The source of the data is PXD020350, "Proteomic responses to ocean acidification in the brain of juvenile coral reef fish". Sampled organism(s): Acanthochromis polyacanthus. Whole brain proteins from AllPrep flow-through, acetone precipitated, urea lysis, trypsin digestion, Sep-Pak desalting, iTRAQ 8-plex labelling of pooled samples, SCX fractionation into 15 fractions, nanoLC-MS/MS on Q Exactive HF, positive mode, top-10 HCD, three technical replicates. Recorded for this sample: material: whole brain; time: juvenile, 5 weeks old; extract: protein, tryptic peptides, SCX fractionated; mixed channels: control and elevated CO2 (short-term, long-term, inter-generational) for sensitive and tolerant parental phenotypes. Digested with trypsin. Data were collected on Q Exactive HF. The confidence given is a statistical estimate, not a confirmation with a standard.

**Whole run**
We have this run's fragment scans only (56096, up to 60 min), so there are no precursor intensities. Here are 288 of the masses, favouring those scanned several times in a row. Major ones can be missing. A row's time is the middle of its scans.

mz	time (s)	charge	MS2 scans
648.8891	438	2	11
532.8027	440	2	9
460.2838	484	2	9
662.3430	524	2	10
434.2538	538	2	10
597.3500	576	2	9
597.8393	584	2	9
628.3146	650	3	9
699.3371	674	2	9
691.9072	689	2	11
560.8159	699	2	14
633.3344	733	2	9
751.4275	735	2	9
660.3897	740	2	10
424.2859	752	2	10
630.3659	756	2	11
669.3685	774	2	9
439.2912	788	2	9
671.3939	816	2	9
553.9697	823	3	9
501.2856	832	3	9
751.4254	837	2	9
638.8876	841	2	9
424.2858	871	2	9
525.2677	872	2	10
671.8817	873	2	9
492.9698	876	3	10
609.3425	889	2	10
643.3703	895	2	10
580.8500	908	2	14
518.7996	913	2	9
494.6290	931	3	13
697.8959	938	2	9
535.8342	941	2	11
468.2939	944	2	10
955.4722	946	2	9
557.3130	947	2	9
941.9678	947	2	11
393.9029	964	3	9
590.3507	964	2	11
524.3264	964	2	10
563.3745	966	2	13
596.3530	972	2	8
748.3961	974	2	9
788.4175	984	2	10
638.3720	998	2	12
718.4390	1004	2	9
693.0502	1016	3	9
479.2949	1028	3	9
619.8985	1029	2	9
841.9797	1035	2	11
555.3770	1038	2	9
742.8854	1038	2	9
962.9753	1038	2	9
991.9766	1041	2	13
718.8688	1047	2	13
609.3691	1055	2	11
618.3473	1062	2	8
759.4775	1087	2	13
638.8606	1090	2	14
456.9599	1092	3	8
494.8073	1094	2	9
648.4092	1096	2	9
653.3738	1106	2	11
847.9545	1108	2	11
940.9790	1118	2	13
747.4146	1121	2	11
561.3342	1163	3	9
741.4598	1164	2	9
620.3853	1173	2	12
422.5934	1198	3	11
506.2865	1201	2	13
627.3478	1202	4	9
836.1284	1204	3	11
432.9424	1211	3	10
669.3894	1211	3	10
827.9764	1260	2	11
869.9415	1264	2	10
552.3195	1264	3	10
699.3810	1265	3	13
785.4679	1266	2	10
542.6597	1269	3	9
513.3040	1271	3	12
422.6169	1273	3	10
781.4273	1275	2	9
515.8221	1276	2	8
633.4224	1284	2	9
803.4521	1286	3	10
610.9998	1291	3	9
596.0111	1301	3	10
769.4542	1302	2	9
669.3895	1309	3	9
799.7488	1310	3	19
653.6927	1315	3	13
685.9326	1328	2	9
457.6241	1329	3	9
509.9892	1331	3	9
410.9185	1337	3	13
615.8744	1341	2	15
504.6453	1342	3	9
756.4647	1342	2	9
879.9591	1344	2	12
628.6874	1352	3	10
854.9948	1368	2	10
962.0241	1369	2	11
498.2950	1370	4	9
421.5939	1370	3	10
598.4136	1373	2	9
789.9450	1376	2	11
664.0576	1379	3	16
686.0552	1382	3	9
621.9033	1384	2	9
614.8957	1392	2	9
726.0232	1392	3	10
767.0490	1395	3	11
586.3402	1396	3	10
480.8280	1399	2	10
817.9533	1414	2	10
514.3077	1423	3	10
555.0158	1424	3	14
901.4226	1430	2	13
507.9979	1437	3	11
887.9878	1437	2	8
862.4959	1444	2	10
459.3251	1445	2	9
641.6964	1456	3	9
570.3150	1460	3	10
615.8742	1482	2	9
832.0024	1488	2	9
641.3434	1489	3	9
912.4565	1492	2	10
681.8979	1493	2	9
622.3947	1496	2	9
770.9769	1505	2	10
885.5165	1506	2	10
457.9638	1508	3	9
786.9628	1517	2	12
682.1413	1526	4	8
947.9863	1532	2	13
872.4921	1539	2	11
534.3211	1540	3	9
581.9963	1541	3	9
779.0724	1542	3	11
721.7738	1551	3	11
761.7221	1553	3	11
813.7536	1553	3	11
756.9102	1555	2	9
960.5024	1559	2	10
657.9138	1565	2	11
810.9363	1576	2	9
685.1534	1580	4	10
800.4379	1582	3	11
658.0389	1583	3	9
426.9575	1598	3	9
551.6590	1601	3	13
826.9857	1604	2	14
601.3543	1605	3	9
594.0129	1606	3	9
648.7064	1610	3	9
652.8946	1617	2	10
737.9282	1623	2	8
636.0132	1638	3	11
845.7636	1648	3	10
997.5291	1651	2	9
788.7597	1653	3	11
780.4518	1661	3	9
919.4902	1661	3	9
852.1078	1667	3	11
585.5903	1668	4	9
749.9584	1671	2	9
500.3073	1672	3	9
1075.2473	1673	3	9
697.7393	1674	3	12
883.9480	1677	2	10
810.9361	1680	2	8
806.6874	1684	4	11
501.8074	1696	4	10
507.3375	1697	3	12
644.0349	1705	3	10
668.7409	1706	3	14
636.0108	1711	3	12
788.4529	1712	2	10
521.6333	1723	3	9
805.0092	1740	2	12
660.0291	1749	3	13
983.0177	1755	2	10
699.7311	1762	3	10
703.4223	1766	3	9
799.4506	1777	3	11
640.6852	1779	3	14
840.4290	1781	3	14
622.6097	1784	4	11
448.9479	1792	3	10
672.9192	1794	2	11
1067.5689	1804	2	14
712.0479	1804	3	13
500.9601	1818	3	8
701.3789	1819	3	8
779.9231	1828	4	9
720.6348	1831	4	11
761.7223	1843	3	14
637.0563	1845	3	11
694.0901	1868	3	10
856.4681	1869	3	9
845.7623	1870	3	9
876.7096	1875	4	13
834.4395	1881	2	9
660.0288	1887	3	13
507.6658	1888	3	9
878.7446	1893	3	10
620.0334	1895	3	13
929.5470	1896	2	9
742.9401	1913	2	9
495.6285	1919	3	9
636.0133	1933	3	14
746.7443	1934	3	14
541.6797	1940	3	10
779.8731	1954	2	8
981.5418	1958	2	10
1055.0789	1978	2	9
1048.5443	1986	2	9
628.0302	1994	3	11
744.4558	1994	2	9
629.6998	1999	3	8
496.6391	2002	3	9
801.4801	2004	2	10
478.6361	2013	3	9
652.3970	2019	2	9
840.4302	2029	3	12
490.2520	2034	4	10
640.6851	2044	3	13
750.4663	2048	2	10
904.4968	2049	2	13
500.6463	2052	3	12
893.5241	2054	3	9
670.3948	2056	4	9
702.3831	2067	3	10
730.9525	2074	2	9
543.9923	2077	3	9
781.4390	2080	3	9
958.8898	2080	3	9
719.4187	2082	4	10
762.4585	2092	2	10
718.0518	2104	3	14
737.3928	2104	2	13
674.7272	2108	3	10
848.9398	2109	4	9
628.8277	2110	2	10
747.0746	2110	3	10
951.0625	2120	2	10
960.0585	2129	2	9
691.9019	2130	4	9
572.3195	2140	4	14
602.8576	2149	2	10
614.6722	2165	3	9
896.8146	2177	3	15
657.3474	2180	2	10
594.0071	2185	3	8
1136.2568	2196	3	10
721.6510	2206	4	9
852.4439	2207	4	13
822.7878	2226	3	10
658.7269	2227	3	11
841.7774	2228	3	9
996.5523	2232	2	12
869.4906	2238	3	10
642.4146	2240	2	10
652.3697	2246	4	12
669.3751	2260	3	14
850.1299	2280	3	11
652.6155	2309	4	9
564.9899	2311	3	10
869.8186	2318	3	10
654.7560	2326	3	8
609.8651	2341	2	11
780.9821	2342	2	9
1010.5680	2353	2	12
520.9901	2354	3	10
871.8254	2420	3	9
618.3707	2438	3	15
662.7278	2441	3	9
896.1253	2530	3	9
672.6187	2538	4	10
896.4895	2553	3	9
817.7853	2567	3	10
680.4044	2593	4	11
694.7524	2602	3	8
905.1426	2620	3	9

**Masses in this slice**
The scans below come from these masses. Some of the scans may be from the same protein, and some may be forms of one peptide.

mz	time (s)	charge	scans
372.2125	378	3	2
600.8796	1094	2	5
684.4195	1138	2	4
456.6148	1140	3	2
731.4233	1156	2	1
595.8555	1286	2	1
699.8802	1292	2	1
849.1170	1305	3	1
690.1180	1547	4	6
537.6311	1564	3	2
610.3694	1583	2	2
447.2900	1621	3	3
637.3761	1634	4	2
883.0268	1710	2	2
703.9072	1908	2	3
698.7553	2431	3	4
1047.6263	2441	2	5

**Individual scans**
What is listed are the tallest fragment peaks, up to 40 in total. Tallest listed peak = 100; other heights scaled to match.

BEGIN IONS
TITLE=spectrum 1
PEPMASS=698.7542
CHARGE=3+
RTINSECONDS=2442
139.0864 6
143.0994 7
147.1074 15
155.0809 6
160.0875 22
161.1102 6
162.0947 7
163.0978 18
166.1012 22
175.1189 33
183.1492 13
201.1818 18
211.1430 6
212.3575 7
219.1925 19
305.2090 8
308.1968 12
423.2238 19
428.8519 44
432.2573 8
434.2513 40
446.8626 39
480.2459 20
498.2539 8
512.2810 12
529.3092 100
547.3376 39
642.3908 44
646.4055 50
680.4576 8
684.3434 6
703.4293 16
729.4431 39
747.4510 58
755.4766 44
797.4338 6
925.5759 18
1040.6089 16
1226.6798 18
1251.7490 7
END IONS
Candidate peptides:
1) [iTRAQ8plex]-ELVTPPLDGLILPGVTR 99%
From: Branched-chain-amino-acid aminotransferase (A0A3Q1FEJ1)
Assignments:
- 155.0809: internal PG
- 175.1189: y1
- 183.1492: internal PL-CO
- 211.1430: internal PL
- 305.2090: intact tag
- 308.1968: internal PPL
- 423.2238: internal PPLD
- 432.2573: y4
- 434.2513: b1
- 480.2459: internal PPLDG
- 512.2810: y5-NH3
- 529.3092: y5
- 547.3376: b2
- 642.3908: y6
- 646.4055: b3
- 729.4431: b4-H2O
- 747.4510: b4
- 755.4766: y7
- 925.5759: y9
- 1040.6089: y10
- 1226.6798: b9

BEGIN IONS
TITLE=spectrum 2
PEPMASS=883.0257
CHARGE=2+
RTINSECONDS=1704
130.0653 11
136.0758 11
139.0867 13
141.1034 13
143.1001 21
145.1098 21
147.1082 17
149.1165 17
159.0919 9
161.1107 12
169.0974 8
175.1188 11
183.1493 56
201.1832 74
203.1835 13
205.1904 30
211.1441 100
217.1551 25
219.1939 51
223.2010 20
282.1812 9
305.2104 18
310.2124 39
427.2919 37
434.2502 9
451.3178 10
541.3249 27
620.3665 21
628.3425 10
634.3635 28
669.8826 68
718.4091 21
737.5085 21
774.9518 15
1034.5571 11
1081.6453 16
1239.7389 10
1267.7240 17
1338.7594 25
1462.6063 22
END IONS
Candidate peptides:
1) [iTRAQ8plex]-K[iTRAQ8plex]QSEWAPLVV 99%
From: Branched-chain-amino-acid aminotransferase (A0A3Q1FEJ1)
Assignments:
- 159.0919: Imm-W
- 217.1551: y2
- 282.1812: internal APL
- 305.2104: intact tag
- 310.2124: internal PLV
- 427.2919: y4
- 634.3635: b5²⁺
- 669.8826: b6²⁺
- 718.4091: b7²⁺
- 737.5085: b1
- 774.9518: b8²⁺
- 1081.6453: b4
- 1267.7240: b5
- 1338.7594: b6

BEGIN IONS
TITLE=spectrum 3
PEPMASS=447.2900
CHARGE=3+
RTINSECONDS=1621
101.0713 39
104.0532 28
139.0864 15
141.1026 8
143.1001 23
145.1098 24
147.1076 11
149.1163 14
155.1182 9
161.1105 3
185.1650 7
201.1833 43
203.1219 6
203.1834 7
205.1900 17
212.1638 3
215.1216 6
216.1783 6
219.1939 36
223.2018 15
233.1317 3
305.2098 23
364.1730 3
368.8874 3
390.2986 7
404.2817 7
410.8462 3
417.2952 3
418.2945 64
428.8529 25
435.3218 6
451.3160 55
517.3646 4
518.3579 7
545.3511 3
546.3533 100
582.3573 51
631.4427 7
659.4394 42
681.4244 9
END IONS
Candidate peptides: not identified

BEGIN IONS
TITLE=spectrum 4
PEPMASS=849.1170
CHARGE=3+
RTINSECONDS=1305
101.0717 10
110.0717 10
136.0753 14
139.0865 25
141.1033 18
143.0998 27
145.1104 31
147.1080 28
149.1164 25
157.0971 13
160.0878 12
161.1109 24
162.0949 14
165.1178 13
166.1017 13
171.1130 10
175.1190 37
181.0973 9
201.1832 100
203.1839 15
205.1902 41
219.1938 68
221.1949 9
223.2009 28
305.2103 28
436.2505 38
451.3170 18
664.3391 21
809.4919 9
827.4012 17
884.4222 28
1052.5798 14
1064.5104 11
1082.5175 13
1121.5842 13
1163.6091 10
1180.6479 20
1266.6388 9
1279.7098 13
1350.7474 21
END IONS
Candidate peptides:
1) [iTRAQ8plex]-MGGNYGPTIAVQNEAMK[iTRAQ8plex]R 99%
From: Branched-chain-amino-acid aminotransferase (A0A3Q1FEJ1)
Assignments:
- 101.0717: Imm-Q
- 136.0753: Imm-Y
- 175.1190: y1
- 305.2103: intact tag
- 436.2505: b1
- 664.3391: b4
- 809.4919: y4
- 827.4012: b5
- 884.4222: b6
- 1052.5798: y6
- 1064.5104: b8-H2O
- 1082.5175: b8
- 1163.6091: y7-NH3
- 1180.6479: y7
- 1266.6388: b10
- 1279.7098: y8
- 1350.7474: y9

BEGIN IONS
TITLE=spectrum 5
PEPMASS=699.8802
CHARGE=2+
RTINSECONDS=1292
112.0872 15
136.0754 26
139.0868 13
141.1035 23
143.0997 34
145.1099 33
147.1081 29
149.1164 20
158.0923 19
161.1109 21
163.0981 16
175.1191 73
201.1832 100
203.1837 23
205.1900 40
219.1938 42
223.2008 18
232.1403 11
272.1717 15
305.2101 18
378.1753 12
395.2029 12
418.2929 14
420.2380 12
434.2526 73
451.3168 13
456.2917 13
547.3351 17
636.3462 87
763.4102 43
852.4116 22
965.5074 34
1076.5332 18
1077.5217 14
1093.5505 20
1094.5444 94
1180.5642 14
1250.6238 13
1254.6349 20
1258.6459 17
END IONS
Candidate peptides:
1) [iTRAQ8plex]-ELTDIQYGR 99%
From: Branched-chain-amino-acid aminotransferase (A0A3Q1FEJ1)
Assignments:
- 112.0872: Imm-R-NH3
- 136.0754: Imm-Y
- 158.0923: y1-NH3
- 175.1191: y1
- 232.1403: y2
- 305.2101: intact tag
- 378.1753: y3-NH3
- 395.2029: y3
- 434.2526: b1
- 547.3351: b2
- 636.3462: y5
- 763.4102: b4
- 852.4116: y7
- 965.5074: y8

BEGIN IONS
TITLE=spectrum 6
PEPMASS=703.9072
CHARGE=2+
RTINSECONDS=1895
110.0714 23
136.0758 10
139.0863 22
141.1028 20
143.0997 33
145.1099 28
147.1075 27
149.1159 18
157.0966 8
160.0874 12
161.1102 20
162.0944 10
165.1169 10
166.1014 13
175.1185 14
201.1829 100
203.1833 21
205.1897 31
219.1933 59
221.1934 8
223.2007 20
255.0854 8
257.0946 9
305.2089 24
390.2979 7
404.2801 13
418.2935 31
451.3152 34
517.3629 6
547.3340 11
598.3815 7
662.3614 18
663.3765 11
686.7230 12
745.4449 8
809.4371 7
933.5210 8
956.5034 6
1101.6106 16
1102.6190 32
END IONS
Candidate peptides:
1) [iTRAQ8plex]-LEDMGLLRR 45%
2) none of these 55%
From: Protein Hook homolog 3 (HOOK3, A0A3Q1H072), if the peptide is right
Assignments:
- 175.1185: y1
- 305.2089: intact tag
- 390.2979: a1
- 418.2935: b1
- 547.3340: b2
- 662.3614: b3
- 745.4449: y6

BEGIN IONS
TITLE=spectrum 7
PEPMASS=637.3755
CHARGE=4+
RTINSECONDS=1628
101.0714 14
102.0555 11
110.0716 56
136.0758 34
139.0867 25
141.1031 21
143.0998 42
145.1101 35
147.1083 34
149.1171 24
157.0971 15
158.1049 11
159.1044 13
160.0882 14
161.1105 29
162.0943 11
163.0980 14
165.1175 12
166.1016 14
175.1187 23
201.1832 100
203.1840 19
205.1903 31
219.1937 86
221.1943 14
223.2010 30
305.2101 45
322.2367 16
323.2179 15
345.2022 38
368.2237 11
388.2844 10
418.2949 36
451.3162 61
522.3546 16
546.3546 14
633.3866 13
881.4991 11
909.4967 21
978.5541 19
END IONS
Candidate peptides:
1) [iTRAQ8plex]-LQSFEVQK[iTRAQ8plex]PPFDAK[iTRAQ8plex] 99%
From: NADPH--cytochrome P450 reductase (POR, A0A3Q1ER45)
Assignments:
- 101.0714: Imm-Q
- 102.0555: Imm-E
- 305.2101: intact tag
- 418.2949: b1
- 451.3162: y1
- 522.3546: y2
- 546.3546: b2
- 633.3866: b3
- 881.4991: y5
- 909.4967: b5
- 978.5541: y6

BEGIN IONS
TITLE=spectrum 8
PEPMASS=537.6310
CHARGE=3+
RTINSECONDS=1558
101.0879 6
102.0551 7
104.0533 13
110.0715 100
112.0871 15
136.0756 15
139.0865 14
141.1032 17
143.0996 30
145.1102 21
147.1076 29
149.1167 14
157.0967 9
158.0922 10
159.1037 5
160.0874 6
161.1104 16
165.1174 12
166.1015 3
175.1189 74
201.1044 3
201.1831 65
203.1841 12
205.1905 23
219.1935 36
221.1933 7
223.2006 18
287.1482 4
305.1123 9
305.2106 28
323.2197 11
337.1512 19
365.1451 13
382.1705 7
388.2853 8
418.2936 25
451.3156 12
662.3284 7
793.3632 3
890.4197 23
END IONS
Candidate peptides:
1) [iTRAQ8plex]-LFRPMLNMER 99%
From: Branched-chain-amino-acid aminotransferase (A0A3Q1FEJ1)
Assignments:
- 102.0551: Imm-E
- 104.0533: Imm-M
- 112.0871: Imm-R-NH3
- 158.0922: y1-NH3
- 175.1189: y1
- 305.2106: intact tag
- 418.2936: b1
- 662.3284: y5
- 793.3632: y6
- 890.4197: y7

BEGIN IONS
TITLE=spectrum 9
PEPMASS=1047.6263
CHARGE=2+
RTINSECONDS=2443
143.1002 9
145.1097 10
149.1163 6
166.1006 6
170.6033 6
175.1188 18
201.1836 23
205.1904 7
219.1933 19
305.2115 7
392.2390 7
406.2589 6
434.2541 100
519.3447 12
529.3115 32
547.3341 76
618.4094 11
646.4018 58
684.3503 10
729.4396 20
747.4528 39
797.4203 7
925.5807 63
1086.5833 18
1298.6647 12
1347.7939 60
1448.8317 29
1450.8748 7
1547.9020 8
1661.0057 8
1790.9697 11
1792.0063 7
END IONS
Same neutral mass as scan 1, at another charge and at about the same time. The peaks in common include that scan's b1, b2, b3, b4, y1, y5 and y9.
Candidate peptides:
1) [iTRAQ8plex]-ELVTPPLDGLILPGVTR 90%
From: Branched-chain-amino-acid aminotransferase (A0A3Q1FEJ1)
Assignments:
- 175.1188: y1
- 305.2115: intact tag
- 406.2589: a1
- 434.2541: b1
- 519.3447: a2
- 529.3115: y5
- 547.3341: b2
- 618.4094: a3
- 646.4018: b3
- 729.4396: b4-H2O
- 747.4528: b4
- 925.5807: y9
- 1347.7939: y13
- 1448.8317: y14
- 1547.9020: y15
- 1661.0057: y16

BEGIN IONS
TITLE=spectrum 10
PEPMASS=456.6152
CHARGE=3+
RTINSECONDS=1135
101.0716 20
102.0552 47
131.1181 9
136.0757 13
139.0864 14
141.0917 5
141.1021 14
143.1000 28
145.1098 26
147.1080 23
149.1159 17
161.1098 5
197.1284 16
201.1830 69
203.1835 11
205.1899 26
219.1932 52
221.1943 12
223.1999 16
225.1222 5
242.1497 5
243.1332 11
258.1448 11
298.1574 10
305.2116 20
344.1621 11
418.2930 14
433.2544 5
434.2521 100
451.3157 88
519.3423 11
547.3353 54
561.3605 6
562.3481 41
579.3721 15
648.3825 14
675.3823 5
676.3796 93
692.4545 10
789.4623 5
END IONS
Candidate peptides:
1) [iTRAQ8plex]-LEELGAK[iTRAQ8plex] 95%
From: NADPH--cytochrome P450 reductase (POR, A0A3Q1ER45)
Assignments:
- 102.0552: Imm-E
- 242.1497: internal LGA
- 305.2116: intact tag
- 418.2930: b1
- 451.3157: y1
- 519.3423: a2
- 547.3353: b2
- 561.3605: y3-H2O
- 562.3481: y3-NH3
- 579.3721: y3
- 648.3825: a3
- 676.3796: b3
- 692.4545: y4
- 789.4623: b4

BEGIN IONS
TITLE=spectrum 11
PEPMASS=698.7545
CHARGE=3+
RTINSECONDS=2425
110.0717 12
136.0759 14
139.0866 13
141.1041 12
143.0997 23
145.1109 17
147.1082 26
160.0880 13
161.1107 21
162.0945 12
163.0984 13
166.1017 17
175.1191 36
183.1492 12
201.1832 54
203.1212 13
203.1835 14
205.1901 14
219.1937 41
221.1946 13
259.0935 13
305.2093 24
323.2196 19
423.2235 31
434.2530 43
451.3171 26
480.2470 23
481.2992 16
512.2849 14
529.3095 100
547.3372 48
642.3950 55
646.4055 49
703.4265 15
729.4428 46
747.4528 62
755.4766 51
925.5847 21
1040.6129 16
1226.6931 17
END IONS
Same precursor as scan 1 and at about the same time. Shared peaks include that scan's b4, b9, y1, y5, y6, y7, y9 and y10.
Candidate peptides:
1) [iTRAQ8plex]-ELVTPPLDGLILPGVTR 99%
From: Branched-chain-amino-acid aminotransferase (A0A3Q1FEJ1)
Assignments:
- 175.1191: y1
- 423.2235: internal PPLD
- 434.2530: b1
- 480.2470: internal PPLDG
- 512.2849: y5-NH3
- 529.3095: y5
- 547.3372: b2
- 642.3950: y6
- 646.4055: b3
- 729.4428: b4-H2O
- 747.4528: b4
- 755.4766: y7
- 925.5847: y9
- 1040.6129: y10
- 1226.6931: b9

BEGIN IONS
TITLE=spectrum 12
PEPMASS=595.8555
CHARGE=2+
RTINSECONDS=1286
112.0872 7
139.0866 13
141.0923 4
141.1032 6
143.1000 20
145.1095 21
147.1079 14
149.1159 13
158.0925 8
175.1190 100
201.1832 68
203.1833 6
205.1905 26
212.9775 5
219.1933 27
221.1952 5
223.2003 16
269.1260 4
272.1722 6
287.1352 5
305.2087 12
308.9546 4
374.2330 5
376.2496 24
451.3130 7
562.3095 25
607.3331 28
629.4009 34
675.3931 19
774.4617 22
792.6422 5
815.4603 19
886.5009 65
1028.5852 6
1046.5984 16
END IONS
Candidate peptides:
1) [iTRAQ8plex]-AADLVIER 99%
From: Branched-chain-amino-acid aminotransferase (A0A3Q1FEJ1)
Assignments:
- 112.0872: Imm-R-NH3
- 158.0925: y1-NH3
- 175.1190: y1
- 287.1352: y2-NH3
- 376.2496: b1
- 562.3095: b3
- 629.4009: y5
- 675.3931: b4
- 774.4617: b5
- 815.4603: y7

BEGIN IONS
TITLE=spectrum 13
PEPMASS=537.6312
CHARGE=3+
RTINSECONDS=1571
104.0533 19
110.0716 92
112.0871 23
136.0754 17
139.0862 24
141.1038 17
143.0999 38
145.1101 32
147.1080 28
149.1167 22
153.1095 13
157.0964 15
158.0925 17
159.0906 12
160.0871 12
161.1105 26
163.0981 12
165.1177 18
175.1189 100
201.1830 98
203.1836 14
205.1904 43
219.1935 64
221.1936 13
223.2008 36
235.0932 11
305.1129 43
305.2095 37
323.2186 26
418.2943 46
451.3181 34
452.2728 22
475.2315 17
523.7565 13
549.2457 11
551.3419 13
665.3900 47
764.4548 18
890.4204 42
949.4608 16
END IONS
Same precursor as scan 8 and at about the same time. Shared peaks include scan 8's b1, y1 and y7.
Candidate peptides:
1) [iTRAQ8plex]-LFRPMLNMER 99%
From: Branched-chain-amino-acid aminotransferase (A0A3Q1FEJ1)
Assignments:
- 104.0533: Imm-M
- 112.0871: Imm-R-NH3
- 158.0925: y1-NH3
- 175.1189: y1
- 305.2095: intact tag
- 418.2943: b1
- 523.7565: y8²⁺
- 549.2457: y4
- 890.4204: y7

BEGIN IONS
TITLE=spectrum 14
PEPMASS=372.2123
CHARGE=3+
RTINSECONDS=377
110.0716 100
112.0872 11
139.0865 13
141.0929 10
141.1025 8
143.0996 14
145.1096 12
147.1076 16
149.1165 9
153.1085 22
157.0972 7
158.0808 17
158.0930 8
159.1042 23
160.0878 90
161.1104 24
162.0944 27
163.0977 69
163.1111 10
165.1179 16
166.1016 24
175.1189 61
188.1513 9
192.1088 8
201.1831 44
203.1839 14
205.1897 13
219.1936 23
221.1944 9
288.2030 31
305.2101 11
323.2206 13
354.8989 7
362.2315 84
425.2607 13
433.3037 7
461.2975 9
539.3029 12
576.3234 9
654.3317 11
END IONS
Candidate peptides:
1) [iTRAQ8plex]-GVDNHIR 99%
From: Branched-chain-amino-acid aminotransferase (A0A3Q1FEJ1)
Assignments:
- 110.0716: Imm-H
- 112.0872: Imm-R-NH3
- 158.0930: y1-NH3
- 175.1189: y1
- 288.2030: y2
- 305.2101: intact tag
- 362.2315: b1
- 425.2607: y3
- 433.3037: a2
- 461.2975: b2
- 539.3029: y4
- 576.3234: b3
- 654.3317: y5

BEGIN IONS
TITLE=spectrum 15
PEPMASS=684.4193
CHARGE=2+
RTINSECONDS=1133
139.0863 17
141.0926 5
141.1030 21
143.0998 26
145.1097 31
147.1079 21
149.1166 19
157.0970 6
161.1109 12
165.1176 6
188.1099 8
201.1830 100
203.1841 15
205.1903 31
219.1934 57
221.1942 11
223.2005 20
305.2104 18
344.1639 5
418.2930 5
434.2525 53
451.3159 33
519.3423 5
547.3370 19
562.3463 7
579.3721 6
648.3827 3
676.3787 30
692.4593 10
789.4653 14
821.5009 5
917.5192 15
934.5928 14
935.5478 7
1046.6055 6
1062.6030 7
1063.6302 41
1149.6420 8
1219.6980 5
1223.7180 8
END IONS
The same neutral mass as scan 10, at another charge and at about the same time. Shared peaks include scan 10's b1, b2, b3, b4, y1, y3 and y4.
Candidate peptides:
1) [iTRAQ8plex]-LEELGAK[iTRAQ8plex] 95%
From: NADPH--cytochrome P450 reductase (POR, A0A3Q1ER45)
Assignments:
- 305.2104: intact tag
- 418.2930: b1
- 451.3159: y1
- 519.3423: a2
- 547.3370: b2
- 562.3463: y3-NH3
- 579.3721: y3
- 648.3827: a3
- 676.3787: b3
- 692.4593: y4
- 789.4653: b4
- 821.5009: y5
- 917.5192: b6

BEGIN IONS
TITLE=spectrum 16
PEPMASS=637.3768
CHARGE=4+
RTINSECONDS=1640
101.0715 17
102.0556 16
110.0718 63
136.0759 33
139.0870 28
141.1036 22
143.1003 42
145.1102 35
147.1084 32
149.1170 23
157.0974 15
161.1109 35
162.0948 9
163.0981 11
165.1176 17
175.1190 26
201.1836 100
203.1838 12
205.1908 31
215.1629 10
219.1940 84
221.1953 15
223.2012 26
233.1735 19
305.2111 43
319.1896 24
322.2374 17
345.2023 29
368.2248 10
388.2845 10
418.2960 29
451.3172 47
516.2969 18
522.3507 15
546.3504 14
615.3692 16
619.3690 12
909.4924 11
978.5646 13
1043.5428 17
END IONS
The same precursor as scan 7 and at about the same time. Shared peaks include that scan's b1, b2, b5, y1, y2 and y6.
Candidate peptides:
1) [iTRAQ8plex]-LQSFEVQK[iTRAQ8plex]PPFDAK[iTRAQ8plex] 90%
From: NADPH--cytochrome P450 reductase (POR, A0A3Q1ER45)
Assignments:
- 101.0715: Imm-Q
- 102.0556: Imm-E
- 305.2111: intact tag
- 319.1896: y3²⁺
- 418.2960: b1
- 451.3172: y1
- 522.3507: y2
- 546.3504: b2
- 615.3692: b3-H2O
- 619.3690: y3-H2O
- 909.4924: b5
- 978.5646: y6

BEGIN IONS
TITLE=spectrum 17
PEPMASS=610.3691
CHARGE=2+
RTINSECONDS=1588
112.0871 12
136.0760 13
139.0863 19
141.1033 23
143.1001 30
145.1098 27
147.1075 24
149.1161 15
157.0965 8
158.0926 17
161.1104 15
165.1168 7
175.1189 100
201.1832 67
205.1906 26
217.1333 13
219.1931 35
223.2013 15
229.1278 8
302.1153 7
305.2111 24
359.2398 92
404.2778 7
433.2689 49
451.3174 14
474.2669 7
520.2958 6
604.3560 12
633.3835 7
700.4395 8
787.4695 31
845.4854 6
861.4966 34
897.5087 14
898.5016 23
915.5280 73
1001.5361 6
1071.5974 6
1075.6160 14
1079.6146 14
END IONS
Candidate peptides:
1) [iTRAQ8plex]-QSLLDLAR 99%
From: Branched-chain-amino-acid aminotransferase (A0A3Q1FEJ1)
Assignments:
- 112.0871: Imm-R-NH3
- 158.0926: y1-NH3
- 175.1189: y1
- 229.1278: y2-NH3
- 305.2111: intact tag
- 359.2398: y3
- 433.2689: b1
- 474.2669: y4
- 520.2958: b2
- 633.3835: b3
- 700.4395: y6
- 787.4695: y7
- 861.4966: b5

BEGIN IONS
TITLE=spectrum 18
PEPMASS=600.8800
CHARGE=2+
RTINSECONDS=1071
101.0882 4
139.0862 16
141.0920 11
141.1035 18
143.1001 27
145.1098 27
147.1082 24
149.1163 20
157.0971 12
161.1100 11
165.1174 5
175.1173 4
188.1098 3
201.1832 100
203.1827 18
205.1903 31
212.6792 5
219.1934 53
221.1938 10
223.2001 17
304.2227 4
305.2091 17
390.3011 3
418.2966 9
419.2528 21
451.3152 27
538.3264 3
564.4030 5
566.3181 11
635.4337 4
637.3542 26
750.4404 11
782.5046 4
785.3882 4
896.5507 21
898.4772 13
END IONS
Candidate peptides: unknown

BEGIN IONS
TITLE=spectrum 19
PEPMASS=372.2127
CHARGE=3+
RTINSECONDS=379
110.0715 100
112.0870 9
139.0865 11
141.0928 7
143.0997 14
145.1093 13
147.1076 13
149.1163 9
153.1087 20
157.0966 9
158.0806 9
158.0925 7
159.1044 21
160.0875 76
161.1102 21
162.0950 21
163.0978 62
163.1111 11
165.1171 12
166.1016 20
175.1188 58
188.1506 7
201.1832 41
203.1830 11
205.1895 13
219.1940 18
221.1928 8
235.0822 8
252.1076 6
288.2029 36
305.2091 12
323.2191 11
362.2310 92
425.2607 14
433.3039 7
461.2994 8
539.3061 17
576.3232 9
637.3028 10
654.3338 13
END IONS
The same precursor as scan 14 and at about the same time. The peaks in common include scan 14's b1, b2, b3, y1, y2, y3, y4 and y5.
Candidate peptides:
1) [iTRAQ8plex]-GVDNHIR 99%
From: Branched-chain-amino-acid aminotransferase (A0A3Q1FEJ1)
Assignments:
- 110.0715: Imm-H
- 112.0870: Imm-R-NH3
- 158.0925: y1-NH3
- 175.1188: y1
- 252.1076: internal NH
- 288.2029: y2
- 362.2310: b1
- 425.2607: y3
- 433.3039: a2
- 461.2994: b2
- 539.3061: y4
- 576.3232: b3
- 637.3028: y5-NH3
- 654.3338: y5

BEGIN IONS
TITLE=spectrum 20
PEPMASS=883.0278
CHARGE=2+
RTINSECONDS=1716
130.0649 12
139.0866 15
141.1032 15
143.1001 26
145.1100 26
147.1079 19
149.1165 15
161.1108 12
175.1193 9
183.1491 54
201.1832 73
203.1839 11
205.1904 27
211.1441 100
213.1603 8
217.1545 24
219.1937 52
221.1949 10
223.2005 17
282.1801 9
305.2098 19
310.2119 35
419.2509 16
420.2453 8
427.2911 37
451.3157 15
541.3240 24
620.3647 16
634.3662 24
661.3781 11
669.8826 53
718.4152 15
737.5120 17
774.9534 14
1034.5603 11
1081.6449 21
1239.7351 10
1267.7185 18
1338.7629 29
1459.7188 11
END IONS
Same precursor as scan 2 and at about the same time. Shared peaks include that scan's b5, b5²⁺, b6, b6²⁺, b7²⁺, b8²⁺, y2 and y4.
Candidate peptides:
1) [iTRAQ8plex]-K[iTRAQ8plex]QSEWAPLVV 99%
From: Branched-chain-amino-acid aminotransferase (A0A3Q1FEJ1)
Assignments:
- 217.1545: y2
- 282.1801: internal APL
- 305.2098: intact tag
- 310.2119: internal PLV
- 427.2911: y4
- 634.3662: b5²⁺
- 669.8826: b6²⁺
- 718.4152: b7²⁺
- 737.5120: b1
- 774.9534: b8²⁺
- 1081.6449: b4
- 1239.7351: a5
- 1267.7185: b5
- 1338.7629: b6

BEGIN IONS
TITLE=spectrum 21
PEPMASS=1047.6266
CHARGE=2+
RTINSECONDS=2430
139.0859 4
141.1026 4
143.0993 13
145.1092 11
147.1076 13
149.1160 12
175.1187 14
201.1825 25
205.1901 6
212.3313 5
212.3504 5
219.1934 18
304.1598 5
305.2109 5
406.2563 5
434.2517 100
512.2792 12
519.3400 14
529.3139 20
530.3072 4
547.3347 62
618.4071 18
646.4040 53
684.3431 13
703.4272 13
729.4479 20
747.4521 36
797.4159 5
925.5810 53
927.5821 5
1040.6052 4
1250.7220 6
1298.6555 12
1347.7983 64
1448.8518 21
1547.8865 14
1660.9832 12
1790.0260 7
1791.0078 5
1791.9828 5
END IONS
Same precursor as scan 9 and at about the same time. Shared peaks include scan 9's b4, y1, y5, y9, y13, y14, y15 and y16.
Candidate peptides:
1) [iTRAQ8plex]-ELVTPPLDGLILPGVTR 99%
From: Branched-chain-amino-acid aminotransferase (A0A3Q1FEJ1)
Assignments:
- 175.1187: y1
- 305.2109: intact tag
- 406.2563: a1
- 434.2517: b1
- 512.2792: y5-NH3
- 519.3400: a2
- 529.3139: y5
- 547.3347: b2
- 618.4071: a3
- 646.4040: b3
- 729.4479: b4-H2O
- 747.4521: b4
- 925.5810: y9
- 1040.6052: y10
- 1250.7220: y12
- 1347.7983: y13
- 1448.8518: y14
- 1547.8865: y15
- 1660.9832: y16

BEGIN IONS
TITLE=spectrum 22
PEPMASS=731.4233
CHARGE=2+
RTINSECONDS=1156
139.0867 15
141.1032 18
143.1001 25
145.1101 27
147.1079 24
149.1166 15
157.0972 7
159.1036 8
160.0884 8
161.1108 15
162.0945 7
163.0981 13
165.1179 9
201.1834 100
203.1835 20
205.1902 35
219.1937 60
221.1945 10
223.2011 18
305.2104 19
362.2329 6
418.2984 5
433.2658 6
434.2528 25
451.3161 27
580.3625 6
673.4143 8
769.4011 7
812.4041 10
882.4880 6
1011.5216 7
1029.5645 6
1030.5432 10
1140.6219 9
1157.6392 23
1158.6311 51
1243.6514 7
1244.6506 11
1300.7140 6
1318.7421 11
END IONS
Candidate peptides:
1) [iTRAQ8plex]-ETSFIEK[iTRAQ8plex] 90%
From: NADPH--cytochrome P450 reductase (POR, A0A3Q1ER45)
Assignments:
- 305.2104: intact tag
- 434.2528: b1
- 451.3161: y1
- 580.3625: y2
- 769.4011: b4
- 882.4880: b5
- 1011.5216: b6

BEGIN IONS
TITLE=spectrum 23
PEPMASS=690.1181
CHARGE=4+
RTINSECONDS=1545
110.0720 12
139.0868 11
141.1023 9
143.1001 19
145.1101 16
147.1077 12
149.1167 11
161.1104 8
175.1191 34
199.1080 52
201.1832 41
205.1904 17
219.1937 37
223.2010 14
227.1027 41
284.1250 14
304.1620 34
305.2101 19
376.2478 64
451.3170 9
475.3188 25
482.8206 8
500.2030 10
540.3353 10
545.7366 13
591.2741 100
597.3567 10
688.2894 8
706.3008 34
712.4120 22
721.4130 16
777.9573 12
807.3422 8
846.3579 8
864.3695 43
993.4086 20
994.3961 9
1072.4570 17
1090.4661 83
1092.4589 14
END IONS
Candidate peptides: none found

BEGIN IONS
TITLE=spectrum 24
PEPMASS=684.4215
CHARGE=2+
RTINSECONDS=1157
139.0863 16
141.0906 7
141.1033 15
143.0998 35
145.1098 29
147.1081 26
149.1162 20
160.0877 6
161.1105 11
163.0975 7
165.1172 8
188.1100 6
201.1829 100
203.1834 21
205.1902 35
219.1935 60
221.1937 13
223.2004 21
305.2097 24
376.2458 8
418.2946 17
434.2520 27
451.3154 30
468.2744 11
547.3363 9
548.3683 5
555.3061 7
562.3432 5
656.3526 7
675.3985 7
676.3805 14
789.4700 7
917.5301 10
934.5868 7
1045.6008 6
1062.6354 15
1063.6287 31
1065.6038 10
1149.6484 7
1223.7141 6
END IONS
The same precursor as scan 15 and at about the same time. The peaks in common include scan 15's b1, b2, b3, b4, b6 and y1.
Candidate peptides:
1) [iTRAQ8plex]-LEELGAK[iTRAQ8plex] 85%
2) none of these 15%
From: NADPH--cytochrome P450 reductase (POR, A0A3Q1ER45)
Assignments:
- 305.2097: intact tag
- 418.2946: b1
- 451.3154: y1
- 547.3363: b2
- 562.3432: y3-NH3
- 676.3805: b3
- 789.4700: b4
- 917.5301: b6

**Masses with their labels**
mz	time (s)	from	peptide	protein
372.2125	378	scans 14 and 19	[iTRAQ8plex]-GVDNHIR	Branched-chain-amino-acid aminotransferase (A0A3Q1FEJ1)
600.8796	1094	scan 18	not assigned	-
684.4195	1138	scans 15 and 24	[iTRAQ8plex]-LEELGAK[iTRAQ8plex]	POR
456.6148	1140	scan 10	[iTRAQ8plex]-LEELGAK[iTRAQ8plex]	POR
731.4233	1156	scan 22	[iTRAQ8plex]-ETSFIEK[iTRAQ8plex]	POR
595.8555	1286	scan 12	[iTRAQ8plex]-AADLVIER	Branched-chain-amino-acid aminotransferase (A0A3Q1FEJ1)
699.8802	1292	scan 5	[iTRAQ8plex]-ELTDIQYGR	Branched-chain-amino-acid aminotransferase (A0A3Q1FEJ1)
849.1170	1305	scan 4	[iTRAQ8plex]-MGGNYGPTIAVQNEAMK[iTRAQ8plex]R	Branched-chain-amino-acid aminotransferase (A0A3Q1FEJ1)
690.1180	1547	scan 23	not assigned	-
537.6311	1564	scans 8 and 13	[iTRAQ8plex]-LFRPMLNMER	Branched-chain-amino-acid aminotransferase (A0A3Q1FEJ1)
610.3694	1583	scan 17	[iTRAQ8plex]-QSLLDLAR	Branched-chain-amino-acid aminotransferase (A0A3Q1FEJ1)
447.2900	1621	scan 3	not assigned	-
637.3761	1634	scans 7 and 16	[iTRAQ8plex]-LQSFEVQK[iTRAQ8plex]PPFDAK[iTRAQ8plex]	POR
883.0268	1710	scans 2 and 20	[iTRAQ8plex]-K[iTRAQ8plex]QSEWAPLVV	Branched-chain-amino-acid aminotransferase (A0A3Q1FEJ1)
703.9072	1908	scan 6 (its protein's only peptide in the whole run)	[iTRAQ8plex]-LEDMGLLRR (only a guess)	HOOK3, if the peptide is right (rests on one peptide)
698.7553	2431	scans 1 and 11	[iTRAQ8plex]-ELVTPPLDGLILPGVTR	Branched-chain-amino-acid aminotransferase (A0A3Q1FEJ1)
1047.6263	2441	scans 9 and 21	[iTRAQ8plex]-ELVTPPLDGLILPGVTR	Branched-chain-amino-acid aminotransferase (A0A3Q1FEJ1)

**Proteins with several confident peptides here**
- Scans 1, 2, 4, 5, 8, 9, 11, 12, 13, 14, 17, 19, 20 and 21: 8 peptides of Branched-chain-amino-acid aminotransferase (A0A3Q1FEJ1). These scans cover residues 31-38, 107-123, 227-244, 279-303 and 372-390 of its 390 residues.
- Scans 7, 10, 15, 16, 22 and 24: 3 peptides of NADPH--cytochrome P450 reductase (POR, A0A3Q1ER45). These scans cover residues 66-72, 193-199 and 267-280 of its 678 residues.